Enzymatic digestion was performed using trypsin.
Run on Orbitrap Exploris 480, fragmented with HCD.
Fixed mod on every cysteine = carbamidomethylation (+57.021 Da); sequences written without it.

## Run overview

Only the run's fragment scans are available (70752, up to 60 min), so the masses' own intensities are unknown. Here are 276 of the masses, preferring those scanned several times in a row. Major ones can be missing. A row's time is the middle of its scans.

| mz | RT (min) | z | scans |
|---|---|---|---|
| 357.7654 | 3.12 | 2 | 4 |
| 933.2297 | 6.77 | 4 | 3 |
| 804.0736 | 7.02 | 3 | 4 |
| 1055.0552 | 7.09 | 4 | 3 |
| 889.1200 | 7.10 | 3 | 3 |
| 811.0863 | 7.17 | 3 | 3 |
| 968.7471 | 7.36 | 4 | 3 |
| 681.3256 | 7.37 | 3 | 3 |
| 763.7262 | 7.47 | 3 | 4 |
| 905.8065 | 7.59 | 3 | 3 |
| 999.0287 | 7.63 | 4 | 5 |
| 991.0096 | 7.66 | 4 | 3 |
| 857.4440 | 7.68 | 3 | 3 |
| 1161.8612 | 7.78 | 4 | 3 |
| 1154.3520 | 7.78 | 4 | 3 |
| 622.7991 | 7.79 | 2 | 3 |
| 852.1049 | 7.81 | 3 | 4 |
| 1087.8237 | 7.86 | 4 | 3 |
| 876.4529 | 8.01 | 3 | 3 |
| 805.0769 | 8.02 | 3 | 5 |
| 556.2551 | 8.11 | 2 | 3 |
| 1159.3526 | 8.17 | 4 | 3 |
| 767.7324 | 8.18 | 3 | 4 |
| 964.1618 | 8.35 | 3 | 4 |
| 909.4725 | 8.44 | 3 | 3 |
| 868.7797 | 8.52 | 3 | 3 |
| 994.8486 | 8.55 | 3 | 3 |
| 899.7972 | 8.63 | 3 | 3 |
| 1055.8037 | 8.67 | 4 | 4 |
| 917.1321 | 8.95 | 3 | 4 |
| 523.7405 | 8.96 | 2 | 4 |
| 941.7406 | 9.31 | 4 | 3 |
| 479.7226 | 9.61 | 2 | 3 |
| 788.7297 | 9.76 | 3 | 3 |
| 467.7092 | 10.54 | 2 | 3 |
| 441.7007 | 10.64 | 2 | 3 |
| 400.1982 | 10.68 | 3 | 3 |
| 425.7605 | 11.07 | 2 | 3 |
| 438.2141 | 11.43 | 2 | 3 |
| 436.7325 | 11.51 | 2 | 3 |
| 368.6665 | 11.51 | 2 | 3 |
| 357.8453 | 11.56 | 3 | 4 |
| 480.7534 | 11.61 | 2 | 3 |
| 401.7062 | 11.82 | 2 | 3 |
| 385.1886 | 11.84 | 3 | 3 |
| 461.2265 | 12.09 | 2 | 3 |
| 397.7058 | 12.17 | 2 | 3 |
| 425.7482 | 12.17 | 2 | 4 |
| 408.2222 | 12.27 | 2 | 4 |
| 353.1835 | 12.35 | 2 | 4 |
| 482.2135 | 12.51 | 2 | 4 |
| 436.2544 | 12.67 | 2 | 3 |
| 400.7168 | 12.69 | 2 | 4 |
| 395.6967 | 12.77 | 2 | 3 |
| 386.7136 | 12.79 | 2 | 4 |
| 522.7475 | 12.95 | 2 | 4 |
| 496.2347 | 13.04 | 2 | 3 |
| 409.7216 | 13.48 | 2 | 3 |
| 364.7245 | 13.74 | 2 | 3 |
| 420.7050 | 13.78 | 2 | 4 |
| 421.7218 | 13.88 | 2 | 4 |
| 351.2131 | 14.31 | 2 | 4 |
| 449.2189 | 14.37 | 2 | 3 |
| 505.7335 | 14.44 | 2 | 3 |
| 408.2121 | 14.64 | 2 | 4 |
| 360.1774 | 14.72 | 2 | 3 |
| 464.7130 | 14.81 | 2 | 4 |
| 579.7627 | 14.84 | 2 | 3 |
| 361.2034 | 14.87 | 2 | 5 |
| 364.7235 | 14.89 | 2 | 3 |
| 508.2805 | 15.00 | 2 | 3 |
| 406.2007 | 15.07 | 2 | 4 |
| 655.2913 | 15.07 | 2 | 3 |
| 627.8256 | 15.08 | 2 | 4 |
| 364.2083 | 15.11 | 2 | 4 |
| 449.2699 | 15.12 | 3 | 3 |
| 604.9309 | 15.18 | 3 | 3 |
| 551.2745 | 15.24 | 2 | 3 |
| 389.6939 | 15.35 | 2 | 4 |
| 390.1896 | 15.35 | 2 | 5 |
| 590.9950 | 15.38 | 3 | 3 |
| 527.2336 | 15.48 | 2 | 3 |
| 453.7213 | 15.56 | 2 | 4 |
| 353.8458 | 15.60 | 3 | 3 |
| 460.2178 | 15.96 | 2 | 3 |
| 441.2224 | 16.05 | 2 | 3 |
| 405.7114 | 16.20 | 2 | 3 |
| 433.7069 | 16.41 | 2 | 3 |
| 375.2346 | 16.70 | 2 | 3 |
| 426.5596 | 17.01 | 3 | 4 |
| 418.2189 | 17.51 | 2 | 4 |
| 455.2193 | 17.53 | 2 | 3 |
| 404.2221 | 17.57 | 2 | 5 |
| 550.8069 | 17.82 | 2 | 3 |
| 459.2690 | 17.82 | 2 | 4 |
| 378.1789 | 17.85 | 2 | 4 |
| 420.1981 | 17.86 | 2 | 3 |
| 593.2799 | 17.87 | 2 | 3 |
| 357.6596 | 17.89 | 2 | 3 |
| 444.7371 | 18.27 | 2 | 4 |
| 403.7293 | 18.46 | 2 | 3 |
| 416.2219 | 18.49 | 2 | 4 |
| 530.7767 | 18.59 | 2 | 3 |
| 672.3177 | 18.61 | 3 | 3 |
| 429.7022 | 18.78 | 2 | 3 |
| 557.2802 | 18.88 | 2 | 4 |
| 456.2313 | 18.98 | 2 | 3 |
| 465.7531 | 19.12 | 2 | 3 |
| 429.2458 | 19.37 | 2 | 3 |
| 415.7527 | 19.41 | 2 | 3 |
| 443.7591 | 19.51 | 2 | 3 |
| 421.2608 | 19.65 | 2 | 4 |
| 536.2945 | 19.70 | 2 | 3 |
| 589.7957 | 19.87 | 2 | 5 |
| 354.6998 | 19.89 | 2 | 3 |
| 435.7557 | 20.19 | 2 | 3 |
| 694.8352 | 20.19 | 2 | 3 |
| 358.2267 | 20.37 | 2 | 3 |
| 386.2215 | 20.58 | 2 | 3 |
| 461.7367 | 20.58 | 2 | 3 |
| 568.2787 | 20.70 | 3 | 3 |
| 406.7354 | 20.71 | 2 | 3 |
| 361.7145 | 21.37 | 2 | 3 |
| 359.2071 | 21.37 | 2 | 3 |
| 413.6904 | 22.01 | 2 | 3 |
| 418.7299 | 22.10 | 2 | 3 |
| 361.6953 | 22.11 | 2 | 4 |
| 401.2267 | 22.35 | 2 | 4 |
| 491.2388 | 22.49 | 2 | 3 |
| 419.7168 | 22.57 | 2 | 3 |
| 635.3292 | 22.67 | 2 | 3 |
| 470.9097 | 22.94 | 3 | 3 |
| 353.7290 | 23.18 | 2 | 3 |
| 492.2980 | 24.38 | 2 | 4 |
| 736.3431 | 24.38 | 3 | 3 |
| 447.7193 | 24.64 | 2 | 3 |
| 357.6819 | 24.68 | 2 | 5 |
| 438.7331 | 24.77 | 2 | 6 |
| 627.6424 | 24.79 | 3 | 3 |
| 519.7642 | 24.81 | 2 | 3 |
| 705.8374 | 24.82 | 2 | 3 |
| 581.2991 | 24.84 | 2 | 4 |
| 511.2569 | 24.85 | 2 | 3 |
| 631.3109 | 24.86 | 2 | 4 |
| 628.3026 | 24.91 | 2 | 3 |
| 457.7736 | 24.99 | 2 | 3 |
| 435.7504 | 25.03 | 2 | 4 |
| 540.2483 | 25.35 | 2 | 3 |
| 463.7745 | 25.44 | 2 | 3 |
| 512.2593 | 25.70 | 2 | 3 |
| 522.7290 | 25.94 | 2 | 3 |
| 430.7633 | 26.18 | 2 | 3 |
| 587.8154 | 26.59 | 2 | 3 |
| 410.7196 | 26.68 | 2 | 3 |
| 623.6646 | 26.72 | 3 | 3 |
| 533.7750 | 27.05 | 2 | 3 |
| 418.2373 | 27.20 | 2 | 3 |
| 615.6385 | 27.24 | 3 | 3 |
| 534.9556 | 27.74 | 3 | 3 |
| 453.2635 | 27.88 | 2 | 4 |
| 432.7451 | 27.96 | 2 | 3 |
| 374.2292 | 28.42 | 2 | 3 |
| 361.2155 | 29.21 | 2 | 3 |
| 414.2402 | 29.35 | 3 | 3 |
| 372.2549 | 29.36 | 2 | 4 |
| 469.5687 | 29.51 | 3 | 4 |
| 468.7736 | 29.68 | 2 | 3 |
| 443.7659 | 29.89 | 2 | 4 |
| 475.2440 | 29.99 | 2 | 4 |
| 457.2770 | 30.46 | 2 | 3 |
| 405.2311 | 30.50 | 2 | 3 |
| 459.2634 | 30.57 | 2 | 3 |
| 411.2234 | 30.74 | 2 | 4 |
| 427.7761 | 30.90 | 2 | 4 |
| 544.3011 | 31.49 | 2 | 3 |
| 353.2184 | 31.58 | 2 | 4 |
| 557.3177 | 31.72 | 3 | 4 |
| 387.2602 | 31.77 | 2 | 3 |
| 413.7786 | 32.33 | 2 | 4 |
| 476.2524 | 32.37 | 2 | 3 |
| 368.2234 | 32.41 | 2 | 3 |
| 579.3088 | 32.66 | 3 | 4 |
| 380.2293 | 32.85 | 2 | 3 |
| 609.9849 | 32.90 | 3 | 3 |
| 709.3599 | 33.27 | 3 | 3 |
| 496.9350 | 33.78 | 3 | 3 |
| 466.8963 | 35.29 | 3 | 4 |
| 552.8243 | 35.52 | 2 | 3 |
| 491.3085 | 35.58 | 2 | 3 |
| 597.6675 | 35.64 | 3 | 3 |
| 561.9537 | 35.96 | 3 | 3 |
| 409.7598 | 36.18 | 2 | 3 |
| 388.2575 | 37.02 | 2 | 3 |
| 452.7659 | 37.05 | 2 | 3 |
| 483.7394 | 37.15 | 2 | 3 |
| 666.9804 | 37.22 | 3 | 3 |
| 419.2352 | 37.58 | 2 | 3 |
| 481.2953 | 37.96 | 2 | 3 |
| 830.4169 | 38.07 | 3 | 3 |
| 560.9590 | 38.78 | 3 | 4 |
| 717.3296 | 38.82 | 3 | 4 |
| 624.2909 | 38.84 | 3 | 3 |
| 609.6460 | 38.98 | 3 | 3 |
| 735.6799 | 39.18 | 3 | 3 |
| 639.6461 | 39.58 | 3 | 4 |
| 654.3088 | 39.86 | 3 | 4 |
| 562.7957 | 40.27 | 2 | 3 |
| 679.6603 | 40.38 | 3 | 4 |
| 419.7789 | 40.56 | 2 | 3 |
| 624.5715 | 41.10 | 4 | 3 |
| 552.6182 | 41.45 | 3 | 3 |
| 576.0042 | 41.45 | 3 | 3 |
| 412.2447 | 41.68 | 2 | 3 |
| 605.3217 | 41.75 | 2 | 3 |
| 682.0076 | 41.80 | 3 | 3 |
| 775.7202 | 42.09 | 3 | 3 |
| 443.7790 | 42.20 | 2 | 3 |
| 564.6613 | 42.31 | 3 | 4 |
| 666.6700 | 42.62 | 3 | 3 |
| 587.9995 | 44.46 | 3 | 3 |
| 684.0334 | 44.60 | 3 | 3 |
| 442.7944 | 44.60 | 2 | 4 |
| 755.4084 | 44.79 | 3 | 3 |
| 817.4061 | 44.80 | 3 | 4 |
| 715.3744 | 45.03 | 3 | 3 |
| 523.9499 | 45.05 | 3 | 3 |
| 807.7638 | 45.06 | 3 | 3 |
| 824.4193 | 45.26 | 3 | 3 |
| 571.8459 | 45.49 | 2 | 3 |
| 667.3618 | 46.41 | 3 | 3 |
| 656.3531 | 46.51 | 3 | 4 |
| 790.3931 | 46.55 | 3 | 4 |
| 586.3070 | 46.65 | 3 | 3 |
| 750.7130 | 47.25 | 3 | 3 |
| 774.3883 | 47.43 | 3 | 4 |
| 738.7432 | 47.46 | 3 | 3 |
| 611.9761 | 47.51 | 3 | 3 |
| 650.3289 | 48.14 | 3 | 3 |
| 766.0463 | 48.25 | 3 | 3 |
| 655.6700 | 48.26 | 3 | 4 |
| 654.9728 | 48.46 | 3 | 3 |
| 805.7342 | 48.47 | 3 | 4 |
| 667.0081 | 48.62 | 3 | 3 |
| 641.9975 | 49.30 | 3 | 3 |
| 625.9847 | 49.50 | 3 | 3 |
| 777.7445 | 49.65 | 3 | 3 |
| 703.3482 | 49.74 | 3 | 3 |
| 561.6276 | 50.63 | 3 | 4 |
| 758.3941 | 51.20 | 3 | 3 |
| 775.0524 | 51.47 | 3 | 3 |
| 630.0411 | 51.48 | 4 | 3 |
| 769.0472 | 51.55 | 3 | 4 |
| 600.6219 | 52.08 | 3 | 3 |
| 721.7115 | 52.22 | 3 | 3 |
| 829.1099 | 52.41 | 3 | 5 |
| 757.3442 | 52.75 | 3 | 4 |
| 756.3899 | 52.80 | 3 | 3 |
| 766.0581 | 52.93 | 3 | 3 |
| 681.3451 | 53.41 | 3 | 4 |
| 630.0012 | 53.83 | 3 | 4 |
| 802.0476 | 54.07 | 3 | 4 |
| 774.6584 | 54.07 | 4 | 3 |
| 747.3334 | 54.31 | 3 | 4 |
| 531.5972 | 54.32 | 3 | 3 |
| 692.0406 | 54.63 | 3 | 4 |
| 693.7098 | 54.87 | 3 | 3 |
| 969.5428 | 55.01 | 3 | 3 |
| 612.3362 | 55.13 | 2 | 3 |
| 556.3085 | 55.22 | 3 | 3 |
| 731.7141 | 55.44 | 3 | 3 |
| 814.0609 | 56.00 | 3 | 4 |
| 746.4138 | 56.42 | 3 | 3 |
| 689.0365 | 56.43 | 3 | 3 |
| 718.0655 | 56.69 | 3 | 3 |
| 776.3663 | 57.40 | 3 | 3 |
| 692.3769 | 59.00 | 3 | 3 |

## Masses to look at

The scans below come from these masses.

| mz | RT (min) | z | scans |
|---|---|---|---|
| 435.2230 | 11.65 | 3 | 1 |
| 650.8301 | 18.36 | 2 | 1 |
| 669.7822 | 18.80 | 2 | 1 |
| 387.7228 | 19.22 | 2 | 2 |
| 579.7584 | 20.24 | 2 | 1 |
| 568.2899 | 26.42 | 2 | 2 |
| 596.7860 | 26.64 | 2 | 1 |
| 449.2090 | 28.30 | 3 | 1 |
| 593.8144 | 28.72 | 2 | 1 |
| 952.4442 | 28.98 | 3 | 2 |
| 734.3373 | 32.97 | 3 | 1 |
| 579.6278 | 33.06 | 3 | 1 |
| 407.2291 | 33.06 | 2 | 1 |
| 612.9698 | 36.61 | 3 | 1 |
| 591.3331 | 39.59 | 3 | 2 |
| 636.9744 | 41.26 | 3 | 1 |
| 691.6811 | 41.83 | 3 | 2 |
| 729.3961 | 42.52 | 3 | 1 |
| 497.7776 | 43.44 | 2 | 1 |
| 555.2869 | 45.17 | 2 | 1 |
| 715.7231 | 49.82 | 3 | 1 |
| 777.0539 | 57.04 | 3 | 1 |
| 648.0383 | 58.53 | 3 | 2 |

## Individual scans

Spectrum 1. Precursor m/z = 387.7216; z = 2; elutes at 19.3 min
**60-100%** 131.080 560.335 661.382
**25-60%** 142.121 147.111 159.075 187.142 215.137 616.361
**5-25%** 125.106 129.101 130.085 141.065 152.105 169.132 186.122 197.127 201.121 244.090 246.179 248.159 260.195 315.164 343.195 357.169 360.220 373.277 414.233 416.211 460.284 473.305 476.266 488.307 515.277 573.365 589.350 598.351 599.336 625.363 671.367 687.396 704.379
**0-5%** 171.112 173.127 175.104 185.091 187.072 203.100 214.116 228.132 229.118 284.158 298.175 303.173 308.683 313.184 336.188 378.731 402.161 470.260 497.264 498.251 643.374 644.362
Fragment assignments: [(129.10, "y1-H2O+"), (130.09, "y1-NH3+"), (131.08, "a2+"), (141.07, "b2-H2O+"), (147.11, "y1+"), (159.08, "b2+"), (260.20, "y2+"), (308.68, "y5++"), (373.28, "y3+"), (402.16, "b4+"), (470.26, "internal-QDIL"), (488.31, "y4+"), (598.35, "y5-H2O+"), (599.34, "y5-NH3+"), (616.36, "y5+"), (687.40, "y6+")]
Candidate sequences: {"SAQDILK": "99%"}

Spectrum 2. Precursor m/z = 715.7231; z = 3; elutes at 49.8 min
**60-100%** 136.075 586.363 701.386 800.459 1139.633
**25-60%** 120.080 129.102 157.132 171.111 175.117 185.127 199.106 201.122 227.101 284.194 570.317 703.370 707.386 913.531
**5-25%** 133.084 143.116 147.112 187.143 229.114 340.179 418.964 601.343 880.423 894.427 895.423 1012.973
Fragment assignments: [(136.08, "immonium Y"), (143.12, "internal-AV-CO"), (157.13, "a2+"), (171.11, "internal-AV"), (175.12, "y1+"), (185.13, "b2+"), (199.11, "internal-TP"), (227.10, "internal-PE"), (284.19, "b3+"), (570.32, "y10++"), (586.36, "y5+"), (701.39, "y6+"), (800.46, "y7+"), (913.53, "y8+"), (1139.63, "y10+")]
Candidate sequences: {"IAVIGGGSSYTPELVDGLIQR": "90%"}

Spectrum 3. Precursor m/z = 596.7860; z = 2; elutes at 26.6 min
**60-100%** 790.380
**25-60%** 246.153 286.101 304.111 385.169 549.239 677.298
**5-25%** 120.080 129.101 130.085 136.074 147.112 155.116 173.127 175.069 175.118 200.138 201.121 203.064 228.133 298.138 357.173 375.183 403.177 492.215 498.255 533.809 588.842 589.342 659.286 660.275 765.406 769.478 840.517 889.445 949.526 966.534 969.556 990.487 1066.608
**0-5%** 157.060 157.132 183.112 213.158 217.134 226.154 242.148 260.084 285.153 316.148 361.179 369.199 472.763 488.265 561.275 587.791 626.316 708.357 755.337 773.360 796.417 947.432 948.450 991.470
Fragment assignments: [(173.13, "internal-TV-CO"), (175.07, "a2+"), (175.12, "y1+"), (183.11, "internal-TV-H2O"), (201.12, "internal-TV"), (203.06, "b2+"), (213.16, "internal-VL"), (242.15, "internal-LQ"), (246.15, "y2+"), (286.10, "b3-H2O+"), (298.14, "internal-DTV-H2O"), (304.11, "b3+"), (316.15, "internal-DTV"), (361.18, "y3+"), (375.18, "a4+"), (385.17, "b4-H2O+"), (403.18, "b4+"), (492.22, "y4+"), (498.26, "b5-H2O+"), (549.24, "y5+"), (626.32, "b6-H2O+"), (659.29, "y6-H2O+"), (660.28, "y6-NH3+"), (677.30, "y6+"), (773.36, "y7-NH3+"), (790.38, "y7+"), (889.45, "y8+"), (990.49, "y9+")]
Candidate sequences: {"SDTVLQGMDAR": "99%"}

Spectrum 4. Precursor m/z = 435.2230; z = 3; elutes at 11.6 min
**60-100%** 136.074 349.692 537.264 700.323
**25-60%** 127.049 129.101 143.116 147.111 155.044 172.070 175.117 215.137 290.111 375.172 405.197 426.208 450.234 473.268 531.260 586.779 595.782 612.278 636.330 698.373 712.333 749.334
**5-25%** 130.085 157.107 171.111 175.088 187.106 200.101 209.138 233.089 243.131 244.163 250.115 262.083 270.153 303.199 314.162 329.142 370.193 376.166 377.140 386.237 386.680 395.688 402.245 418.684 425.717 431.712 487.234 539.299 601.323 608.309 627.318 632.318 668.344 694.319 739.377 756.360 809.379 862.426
Fragment assignments: [(157.11, "y1-H2O+"), (172.07, "internal-GGG"), (175.12, "y1+"), (215.14, "a2+"), (243.13, "b2+"), (329.14, "internal-EAQ"), (375.17, "y7++"), (431.71, "y8++"), (531.26, "y10++"), (586.78, "y11-H2O++"), (595.78, "y11++"), (612.28, "y6+"), (749.33, "y7+"), (862.43, "y8+")]
Candidate sequences: {"IEAQIHGGGHER": "85%"}

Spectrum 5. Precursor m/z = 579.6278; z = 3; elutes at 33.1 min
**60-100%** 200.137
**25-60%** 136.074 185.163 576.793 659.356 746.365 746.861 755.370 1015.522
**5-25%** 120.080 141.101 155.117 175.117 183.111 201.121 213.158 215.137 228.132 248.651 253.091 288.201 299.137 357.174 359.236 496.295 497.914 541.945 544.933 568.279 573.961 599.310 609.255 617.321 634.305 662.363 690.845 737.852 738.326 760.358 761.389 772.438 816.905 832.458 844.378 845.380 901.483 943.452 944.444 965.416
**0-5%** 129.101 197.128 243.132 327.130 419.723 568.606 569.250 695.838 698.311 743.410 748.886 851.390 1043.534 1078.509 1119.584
Fragment assignments: [(136.07, "immonium Y"), (175.12, "y1+"), (200.14, "a2+"), (215.14, "internal-IE-CO"), (228.13, "b2+"), (243.13, "internal-IE"), (248.65, "y4++"), (253.09, "internal-DH"), (288.20, "y2+"), (357.17, "b3+"), (359.24, "y3+"), (496.30, "y4+"), (568.28, "y9-NH3++"), (576.79, "y9++"), (634.31, "y10++"), (659.36, "y5+"), (690.85, "y11++"), (746.37, "y12-H2O++"), (746.86, "y12-NH3++"), (755.37, "y12++"), (772.44, "y6+"), (901.48, "y7+"), (965.42, "b8+"), (1015.52, "y8+"), (1078.51, "b9+")]
Candidate sequences: {"NIELDHNEIYHALR": "99%"}

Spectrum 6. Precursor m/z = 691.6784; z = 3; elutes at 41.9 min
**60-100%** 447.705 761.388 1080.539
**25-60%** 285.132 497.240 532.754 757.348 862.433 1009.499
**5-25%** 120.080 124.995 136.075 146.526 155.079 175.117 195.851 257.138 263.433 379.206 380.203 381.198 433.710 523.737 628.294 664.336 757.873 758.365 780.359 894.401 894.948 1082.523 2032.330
Fragment assignments: [(120.08, "immonium F"), (155.08, "internal-PG"), (175.12, "y1+"), (257.14, "a2+"), (285.13, "b2+"), (379.21, "y3+"), (380.20, "b3-H2O+"), (381.20, "y7++"), (447.71, "b7++"), (497.24, "b8++"), (532.75, "b9++"), (628.29, "b5+"), (664.34, "y6+"), (757.35, "b6+"), (761.39, "y7+"), (862.43, "y8+"), (894.40, "b7+"), (894.95, "y16++"), (1009.50, "y9+"), (1080.54, "y10+")]
Candidate sequences: {"HFLETEHVAFTPGLDFGR": "99%"}

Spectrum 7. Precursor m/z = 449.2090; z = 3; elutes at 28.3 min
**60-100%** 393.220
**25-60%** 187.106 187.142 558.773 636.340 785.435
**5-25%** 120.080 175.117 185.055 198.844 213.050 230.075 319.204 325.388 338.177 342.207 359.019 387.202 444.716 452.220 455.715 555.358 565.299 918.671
Fragment assignments: [(175.12, "y1+"), (213.05, "b2-NH3+"), (230.08, "b2+"), (338.18, "y2+"), (387.20, "y6++"), (444.72, "y7++"), (452.22, "y3+"), (558.77, "y9++"), (565.30, "y4+"), (636.34, "y5+")]
Candidate sequences: {"DNDIDHALNYR": "99%"}

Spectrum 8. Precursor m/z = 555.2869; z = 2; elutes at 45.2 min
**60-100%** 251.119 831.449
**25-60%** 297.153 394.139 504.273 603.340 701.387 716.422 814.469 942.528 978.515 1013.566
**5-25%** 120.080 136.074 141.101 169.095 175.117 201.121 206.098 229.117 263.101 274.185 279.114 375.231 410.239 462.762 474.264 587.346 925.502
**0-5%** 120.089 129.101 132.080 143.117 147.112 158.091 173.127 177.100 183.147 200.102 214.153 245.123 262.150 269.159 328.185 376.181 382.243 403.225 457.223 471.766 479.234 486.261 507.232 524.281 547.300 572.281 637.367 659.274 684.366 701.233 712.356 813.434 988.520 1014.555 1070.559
Fragment assignments: [(120.08, "immonium F"), (158.09, "y1-NH3+"), (173.13, "internal-LS-CO"), (175.12, "y1+"), (201.12, "internal-LS"), (229.12, "internal-DI"), (245.12, "y2-NH3+"), (251.12, "a2+"), (262.15, "y2+"), (263.10, "internal-FD"), (279.11, "b2+"), (328.19, "internal-DIV"), (375.23, "y3+"), (376.18, "internal-FDI"), (394.14, "b3+"), (457.22, "internal-DIVE"), (486.26, "y4-H2O+"), (504.27, "y4+"), (603.34, "y5+"), (716.42, "y6+"), (813.43, "y7-H2O+"), (831.45, "y7+"), (978.52, "y8+")]
Candidate sequences: {"MFDIVELSR": "99%"}

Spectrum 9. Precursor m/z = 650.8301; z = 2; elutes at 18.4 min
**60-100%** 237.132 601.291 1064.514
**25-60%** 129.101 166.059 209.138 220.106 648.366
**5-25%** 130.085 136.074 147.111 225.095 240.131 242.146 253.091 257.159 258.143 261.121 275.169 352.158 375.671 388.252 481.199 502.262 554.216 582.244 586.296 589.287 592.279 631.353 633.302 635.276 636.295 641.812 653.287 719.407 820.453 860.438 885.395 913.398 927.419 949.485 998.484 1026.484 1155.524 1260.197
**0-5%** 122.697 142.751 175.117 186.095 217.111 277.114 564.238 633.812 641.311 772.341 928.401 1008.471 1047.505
Fragment assignments: [(129.10, "y1-H2O+"), (130.09, "y1-NH3+"), (136.07, "immonium Y"), (147.11, "y1+"), (209.14, "a2+"), (225.10, "internal-HD-CO"), (237.13, "b2+"), (242.15, "internal-LQ"), (253.09, "internal-HD"), (257.16, "y2-H2O+"), (258.14, "y2-NH3+"), (261.12, "internal-PY"), (275.17, "y2+"), (352.16, "b3+"), (375.67, "b7++"), (388.25, "y3+"), (481.20, "b4+"), (502.26, "internal-PYLQ"), (564.24, "b5-H2O+"), (582.24, "b5+"), (601.29, "y10++"), (635.28, "b6-H2O+"), (648.37, "y5+"), (653.29, "b6+"), (719.41, "y6+"), (820.45, "y7+"), (913.40, "b8+"), (949.49, "y8+"), (998.48, "a9+"), (1008.47, "b9-H2O+"), (1026.48, "b9+"), (1064.51, "y9+")]
Candidate sequences: {"VHDETAPYLQK": "99%"}

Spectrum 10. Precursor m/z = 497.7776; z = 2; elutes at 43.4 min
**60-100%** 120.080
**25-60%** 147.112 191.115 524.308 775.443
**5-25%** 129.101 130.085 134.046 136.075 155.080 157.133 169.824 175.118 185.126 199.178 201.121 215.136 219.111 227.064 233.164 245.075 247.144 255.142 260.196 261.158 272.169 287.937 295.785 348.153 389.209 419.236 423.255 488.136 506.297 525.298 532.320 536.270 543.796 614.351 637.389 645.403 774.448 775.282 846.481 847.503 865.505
Fragment assignments: [(129.10, "y1-H2O+"), (130.09, "y1-NH3+"), (136.08, "immonium Y"), (147.11, "y1+"), (227.06, "b2-H2O+"), (245.08, "b2+"), (260.20, "y2+"), (423.26, "y3+"), (506.30, "y4-H2O+"), (524.31, "y4+"), (637.39, "y5+"), (847.50, "y7-H2O+"), (865.51, "y7+")]
Candidate sequences: {"EDLLTYLK": "99%"}
Probably co-isolated: FAELIFPR (2+, m/z 496.78): y1+ 175.12, b2+ 219.11, y2+ 272.17, b3+ 348.15, y3+ 419.24, y4+ 532.32, y5+ 645.40, y6+ 774.45

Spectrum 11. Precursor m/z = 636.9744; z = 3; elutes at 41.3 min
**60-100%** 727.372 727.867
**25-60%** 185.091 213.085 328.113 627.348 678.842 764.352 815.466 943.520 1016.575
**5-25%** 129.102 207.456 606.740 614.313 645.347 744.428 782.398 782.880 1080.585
Fragment assignments: [(185.09, "a2+"), (213.09, "b2+"), (328.11, "b3+"), (627.35, "y5-H2O+"), (645.35, "y5+"), (678.84, "y11++"), (727.37, "y12++"), (744.43, "y6+"), (782.40, "y13-H2O++"), (782.88, "y13-NH3++"), (815.47, "y7+"), (943.52, "y8+"), (1080.59, "y9+")]
Candidate sequences: {"DPDQPEFHQAVEEVLR": "99%"}

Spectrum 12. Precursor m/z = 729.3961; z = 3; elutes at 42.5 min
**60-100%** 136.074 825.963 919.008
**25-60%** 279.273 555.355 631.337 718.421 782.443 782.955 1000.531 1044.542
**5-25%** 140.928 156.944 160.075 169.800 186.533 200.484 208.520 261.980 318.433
Fragment assignments: [(136.07, "immonium Y"), (555.36, "y5+"), (782.44, "y15++"), (825.96, "y16++"), (919.01, "y17++"), (1000.53, "y18++")]
Candidate sequences: {"VSYWSGLRPSTPSNVPLIGR": "90%"}

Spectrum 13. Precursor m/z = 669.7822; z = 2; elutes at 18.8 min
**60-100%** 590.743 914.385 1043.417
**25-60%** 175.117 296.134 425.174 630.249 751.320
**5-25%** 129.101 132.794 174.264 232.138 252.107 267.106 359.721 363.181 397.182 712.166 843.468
Fragment assignments: [(175.12, "y1+"), (232.14, "y2+"), (267.11, "internal-HE"), (296.13, "b3+"), (363.18, "y3+"), (397.18, "a4+"), (425.17, "b4+"), (590.74, "y9++"), (751.32, "y6+"), (914.39, "y7+"), (1043.42, "y8+")]
Candidate sequences: {"GTHEYCEVMGR": "99%"}

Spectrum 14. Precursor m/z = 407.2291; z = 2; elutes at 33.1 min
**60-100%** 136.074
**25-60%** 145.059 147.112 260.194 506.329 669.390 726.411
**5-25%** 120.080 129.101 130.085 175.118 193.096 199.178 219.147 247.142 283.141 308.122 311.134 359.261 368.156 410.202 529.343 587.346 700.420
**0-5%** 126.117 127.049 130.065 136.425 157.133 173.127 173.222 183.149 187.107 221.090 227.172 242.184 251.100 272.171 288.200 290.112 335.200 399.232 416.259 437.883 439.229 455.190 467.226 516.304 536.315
Fragment assignments: [(120.08, "immonium F"), (127.05, "b2-H2O+"), (129.10, "y1-H2O+"), (130.09, "y1-NH3+"), (136.07, "immonium Y"), (145.06, "b2+"), (147.11, "y1+"), (193.10, "internal-GY-CO"), (219.15, "internal-FV-CO"), (221.09, "internal-GY"), (242.18, "y2-H2O+"), (247.14, "internal-FV"), (260.19, "y2+"), (283.14, "internal-YF-CO"), (290.11, "b3-H2O+"), (308.12, "b3+"), (311.13, "internal-YF"), (335.20, "y5++"), (359.26, "y3+"), (368.16, "internal-GYF"), (410.20, "internal-YFV"), (455.19, "b4+"), (467.23, "internal-GYFV"), (506.33, "y4+"), (669.39, "y5+"), (726.41, "y6+")]
Candidate sequences: {"SGYFVLK": "99%"}

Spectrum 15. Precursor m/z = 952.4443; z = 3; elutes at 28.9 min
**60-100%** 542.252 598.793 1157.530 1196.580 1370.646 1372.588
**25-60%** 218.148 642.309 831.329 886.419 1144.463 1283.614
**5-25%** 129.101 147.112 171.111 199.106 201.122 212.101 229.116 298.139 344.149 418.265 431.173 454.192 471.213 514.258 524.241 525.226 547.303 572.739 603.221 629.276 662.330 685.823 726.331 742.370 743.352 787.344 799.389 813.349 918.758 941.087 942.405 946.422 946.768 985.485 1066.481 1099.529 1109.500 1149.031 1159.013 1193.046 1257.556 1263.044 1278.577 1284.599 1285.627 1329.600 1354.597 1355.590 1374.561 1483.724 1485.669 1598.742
Fragment assignments: [(129.10, "y1-H2O+"), (147.11, "y1+"), (171.11, "a2+"), (199.11, "b2+"), (201.12, "y2-NH3+"), (212.10, "internal-PN"), (218.15, "y2+"), (229.12, "internal-DI"), (418.27, "y4+"), (431.17, "internal-SDID"), (454.19, "b5-NH3+"), (471.21, "b5+"), (514.26, "a6+"), (524.24, "b6-H2O+"), (525.23, "b6-NH3+"), (542.25, "b6+"), (547.30, "y5+"), (598.79, "y11++"), (603.22, "internal-PSSESD"), (642.31, "y12++"), (662.33, "y6+"), (685.82, "y13++"), (726.33, "b8+"), (742.37, "y14++"), (799.39, "y7+"), (886.42, "y8+"), (918.76, "y27+++"), (942.41, "b10+"), (946.42, "precursor-H2O+++"), (946.77, "precursor-NH3+++"), (985.49, "y9+"), (1099.53, "y10+"), (1144.46, "b12+"), (1157.53, "y22++"), (1193.05, "y23++"), (1196.58, "y11+"), (1257.56, "b13+"), (1263.04, "b25++"), (1278.58, "y25++"), (1283.61, "y12+"), (1370.65, "y13+"), (1372.59, "b14+"), (1483.72, "y14+"), (1485.67, "b15+"), (1598.74, "y15+")]
Candidate sequences: {"TPTGNAPSSESDIDISSPNVSHDESIAK": "95%"}

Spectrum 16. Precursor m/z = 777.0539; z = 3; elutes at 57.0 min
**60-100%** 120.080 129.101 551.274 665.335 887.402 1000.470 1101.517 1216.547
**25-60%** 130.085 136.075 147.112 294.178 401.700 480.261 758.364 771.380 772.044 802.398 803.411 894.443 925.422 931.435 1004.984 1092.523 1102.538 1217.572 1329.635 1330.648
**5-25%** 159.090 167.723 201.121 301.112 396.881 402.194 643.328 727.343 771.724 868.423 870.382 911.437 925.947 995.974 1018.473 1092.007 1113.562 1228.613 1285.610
Fragment assignments: [(120.08, "immonium F"), (129.10, "y1-H2O+"), (130.09, "y1-NH3+"), (147.11, "y1+"), (159.09, "immonium W"), (294.18, "y2+"), (301.11, "internal-GQD"), (401.70, "y6++"), (480.26, "y3+"), (551.27, "y9++"), (643.33, "b12++"), (665.34, "y5+"), (758.36, "b7+"), (771.38, "precursor-NH3+++"), (802.40, "y6+"), (870.38, "b8-NH3+"), (887.40, "b8+"), (894.44, "y15++"), (931.44, "y7+"), (1000.47, "b9+"), (1018.47, "b18++"), (1092.01, "b19++"), (1092.52, "y19-NH3++"), (1101.52, "y9+"), (1113.56, "b10+"), (1216.55, "y10+"), (1228.61, "b11+"), (1285.61, "b12+"), (1329.64, "y11+"), (1330.65, "y11+ 13C")]
Candidate sequences: {"KGQDITDEILDGLEHGQWFK": "99%"}

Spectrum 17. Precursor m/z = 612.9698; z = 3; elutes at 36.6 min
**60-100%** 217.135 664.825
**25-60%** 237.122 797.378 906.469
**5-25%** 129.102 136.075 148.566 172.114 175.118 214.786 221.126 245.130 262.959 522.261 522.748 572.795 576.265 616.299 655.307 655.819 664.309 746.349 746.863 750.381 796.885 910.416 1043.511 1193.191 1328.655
Fragment assignments: [(136.08, "immonium Y"), (175.12, "y1+"), (217.14, "a2+"), (245.13, "b2+"), (522.26, "y9++"), (572.80, "y10++"), (616.30, "y11++"), (655.82, "y12-H2O++"), (664.83, "y12++"), (746.35, "y13++"), (750.38, "y6+"), (796.89, "y14++"), (906.47, "y8+"), (1043.51, "y9+"), (1328.66, "y12+")]
Candidate sequences: {"MITYPSTHGVFEEGIR": "99%"}

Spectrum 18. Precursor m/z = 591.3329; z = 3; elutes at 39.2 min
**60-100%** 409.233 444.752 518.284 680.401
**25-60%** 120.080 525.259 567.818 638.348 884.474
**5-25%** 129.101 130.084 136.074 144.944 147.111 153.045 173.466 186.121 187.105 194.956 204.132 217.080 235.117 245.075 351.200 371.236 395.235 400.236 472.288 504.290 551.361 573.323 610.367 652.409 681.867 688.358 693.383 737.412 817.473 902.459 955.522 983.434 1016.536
Fragment assignments: [(120.08, "immonium F"), (129.10, "y1-H2O+"), (130.08, "y1-NH3+"), (147.11, "y1+"), (186.12, "y2-H2O+"), (187.11, "y2-NH3+"), (204.13, "y2+"), (351.20, "y3+"), (409.23, "b7++"), (444.75, "b8++"), (518.28, "b9++"), (525.26, "y5+"), (551.36, "b5+"), (567.82, "b10++"), (638.35, "y6+"), (652.41, "a6+"), (680.40, "b6+"), (737.41, "y7+"), (884.47, "y8+"), (955.52, "y9+")]
Candidate sequences: {"RPLLAEHAFVISSFGK": "99%"}

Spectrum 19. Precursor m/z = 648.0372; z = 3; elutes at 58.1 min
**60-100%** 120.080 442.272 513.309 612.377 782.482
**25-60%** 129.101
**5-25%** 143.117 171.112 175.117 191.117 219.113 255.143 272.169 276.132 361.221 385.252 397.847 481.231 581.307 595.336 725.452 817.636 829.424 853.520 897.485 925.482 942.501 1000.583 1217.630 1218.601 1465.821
Fragment assignments: [(120.08, "immonium F"), (129.10, "a2+"), (143.12, "internal-GI-CO"), (171.11, "internal-GI"), (175.12, "y1+"), (191.12, "internal-FA-CO"), (219.11, "internal-FA"), (255.14, "y2-NH3+"), (272.17, "y2+"), (276.13, "internal-FAG"), (385.25, "y3+"), (442.27, "y4+"), (481.23, "b6-NH3+"), (513.31, "y5+"), (612.38, "y6+"), (782.48, "y8+"), (829.42, "b9+"), (853.52, "y9+"), (925.48, "b10-NH3+"), (942.50, "b10+"), (1000.58, "y10+"), (1217.63, "b13+")]
Candidate sequences: {"GVGNGISMLIFAGIVAGLPR": "99%"}

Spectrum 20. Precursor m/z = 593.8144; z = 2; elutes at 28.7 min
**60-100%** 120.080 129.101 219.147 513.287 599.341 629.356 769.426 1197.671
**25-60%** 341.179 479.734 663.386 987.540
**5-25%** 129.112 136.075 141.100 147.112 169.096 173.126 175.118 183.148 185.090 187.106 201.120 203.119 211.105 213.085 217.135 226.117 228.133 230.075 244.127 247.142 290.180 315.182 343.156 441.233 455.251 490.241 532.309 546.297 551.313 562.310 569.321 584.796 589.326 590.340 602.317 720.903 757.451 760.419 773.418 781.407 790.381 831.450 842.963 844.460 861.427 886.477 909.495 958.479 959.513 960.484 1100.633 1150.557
Fragment assignments: [(129.11, "immonium R"), (175.12, "y1+"), (230.08, "b2+"), (343.16, "b3+"), (546.30, "y5+"), (584.80, "precursor-H2O++"), (773.42, "y7+"), (844.46, "y8+")]
Candidate sequences: {"NDLANLGNTVR": "90%"}

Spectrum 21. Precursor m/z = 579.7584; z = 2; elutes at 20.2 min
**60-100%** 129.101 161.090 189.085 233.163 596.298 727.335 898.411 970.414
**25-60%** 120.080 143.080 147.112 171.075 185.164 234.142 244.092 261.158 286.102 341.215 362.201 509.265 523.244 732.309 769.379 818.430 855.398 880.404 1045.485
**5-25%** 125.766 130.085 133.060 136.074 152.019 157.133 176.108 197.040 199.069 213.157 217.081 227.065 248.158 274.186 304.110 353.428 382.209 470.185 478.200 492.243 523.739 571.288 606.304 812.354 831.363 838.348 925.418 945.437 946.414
Fragment assignments: [(120.08, "immonium F"), (129.10, "y1-H2O+"), (130.09, "y1-NH3+"), (147.11, "y1+"), (161.09, "a2+"), (171.08, "b2-H2O+"), (189.09, "b2+"), (248.16, "y2+"), (286.10, "b3-H2O+"), (304.11, "b3+"), (362.20, "y3+"), (492.24, "y4-NH3+"), (509.27, "y4+"), (596.30, "y5+"), (727.34, "y6+"), (855.40, "y7+"), (970.41, "y8+")]
Candidate sequences: {"STDQMSFNTK": "99%"}

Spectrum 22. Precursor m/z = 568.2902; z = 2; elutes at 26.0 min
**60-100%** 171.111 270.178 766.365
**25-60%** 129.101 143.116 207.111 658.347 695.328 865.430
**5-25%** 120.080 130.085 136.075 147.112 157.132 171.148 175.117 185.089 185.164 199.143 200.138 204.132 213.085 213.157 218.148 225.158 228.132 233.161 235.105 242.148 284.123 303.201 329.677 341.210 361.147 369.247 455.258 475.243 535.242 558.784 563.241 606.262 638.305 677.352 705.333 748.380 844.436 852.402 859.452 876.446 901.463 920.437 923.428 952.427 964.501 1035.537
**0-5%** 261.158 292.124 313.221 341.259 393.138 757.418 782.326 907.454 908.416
Fragment assignments: [(120.08, "immonium F"), (175.12, "y1+"), (207.11, "a2+"), (235.11, "b2+"), (292.12, "b3+"), (329.68, "y6++"), (361.15, "b4-H2O+"), (658.35, "y6+"), (757.42, "y7+"), (844.44, "y8+"), (901.46, "y9+")]
Candidate sequences: {"SFGSVPATVDR": "99%"}

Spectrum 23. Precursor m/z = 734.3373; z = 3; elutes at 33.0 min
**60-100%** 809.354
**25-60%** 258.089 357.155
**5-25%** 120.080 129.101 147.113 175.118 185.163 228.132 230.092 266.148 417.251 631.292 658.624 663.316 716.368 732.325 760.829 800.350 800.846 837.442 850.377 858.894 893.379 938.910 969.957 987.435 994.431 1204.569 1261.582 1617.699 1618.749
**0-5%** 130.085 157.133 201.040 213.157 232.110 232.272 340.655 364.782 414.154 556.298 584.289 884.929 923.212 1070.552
Fragment assignments: [(175.12, "y1+"), (228.13, "b3+"), (258.09, "internal-PC"), (417.25, "y3+"), (584.29, "b6+"), (631.29, "y11++"), (658.62, "y18+++"), (663.32, "y5+"), (732.33, "y13++"), (760.83, "y14++"), (800.35, "y15-H2O++"), (800.85, "y15-NH3++"), (809.35, "y15++"), (850.38, "y16-NH3++"), (858.89, "y16++"), (893.38, "y7+"), (938.91, "y17++"), (987.44, "y18++"), (994.43, "y8+"), (1204.57, "y10+"), (1261.58, "y11+"), (1617.70, "y15+")]
Candidate sequences: {"AGVPCVPGSDGPLTDDMDKNR": "99%"}

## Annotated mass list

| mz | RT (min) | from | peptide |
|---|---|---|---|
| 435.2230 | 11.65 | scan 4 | IEAQIHGGGHER |
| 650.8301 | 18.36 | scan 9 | VHDETAPYLQK |
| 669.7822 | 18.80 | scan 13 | GTHEYCEVMGR |
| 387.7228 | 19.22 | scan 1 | SAQDILK |
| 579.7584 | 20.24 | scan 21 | STDQMSFNTK |
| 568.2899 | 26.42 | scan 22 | SFGSVPATVDR |
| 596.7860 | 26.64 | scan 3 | SDTVLQGMDAR |
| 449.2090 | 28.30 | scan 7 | DNDIDHALNYR |
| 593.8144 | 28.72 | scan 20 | NDLANLGNTVR |
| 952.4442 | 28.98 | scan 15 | TPTGNAPSSESDIDISSPNVSHDESIAK |
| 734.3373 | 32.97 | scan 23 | AGVPCVPGSDGPLTDDMDKNR |
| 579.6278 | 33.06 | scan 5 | NIELDHNEIYHALR |
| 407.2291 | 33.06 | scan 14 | SGYFVLK |
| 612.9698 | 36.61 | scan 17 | MITYPSTHGVFEEGIR |
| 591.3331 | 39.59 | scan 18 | RPLLAEHAFVISSFGK |
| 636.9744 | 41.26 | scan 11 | DPDQPEFHQAVEEVLR |
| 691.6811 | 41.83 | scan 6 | HFLETEHVAFTPGLDFGR |
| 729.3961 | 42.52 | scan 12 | VSYWSGLRPSTPSNVPLIGR |
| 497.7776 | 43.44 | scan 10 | EDLLTYLK |
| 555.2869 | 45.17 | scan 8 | MFDIVELSR |
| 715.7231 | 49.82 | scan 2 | IAVIGGGSSYTPELVDGLIQR |
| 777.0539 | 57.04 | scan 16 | KGQDITDEILDGLEHGQWFK |
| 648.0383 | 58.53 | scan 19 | GVGNGISMLIFAGIVAGLPR |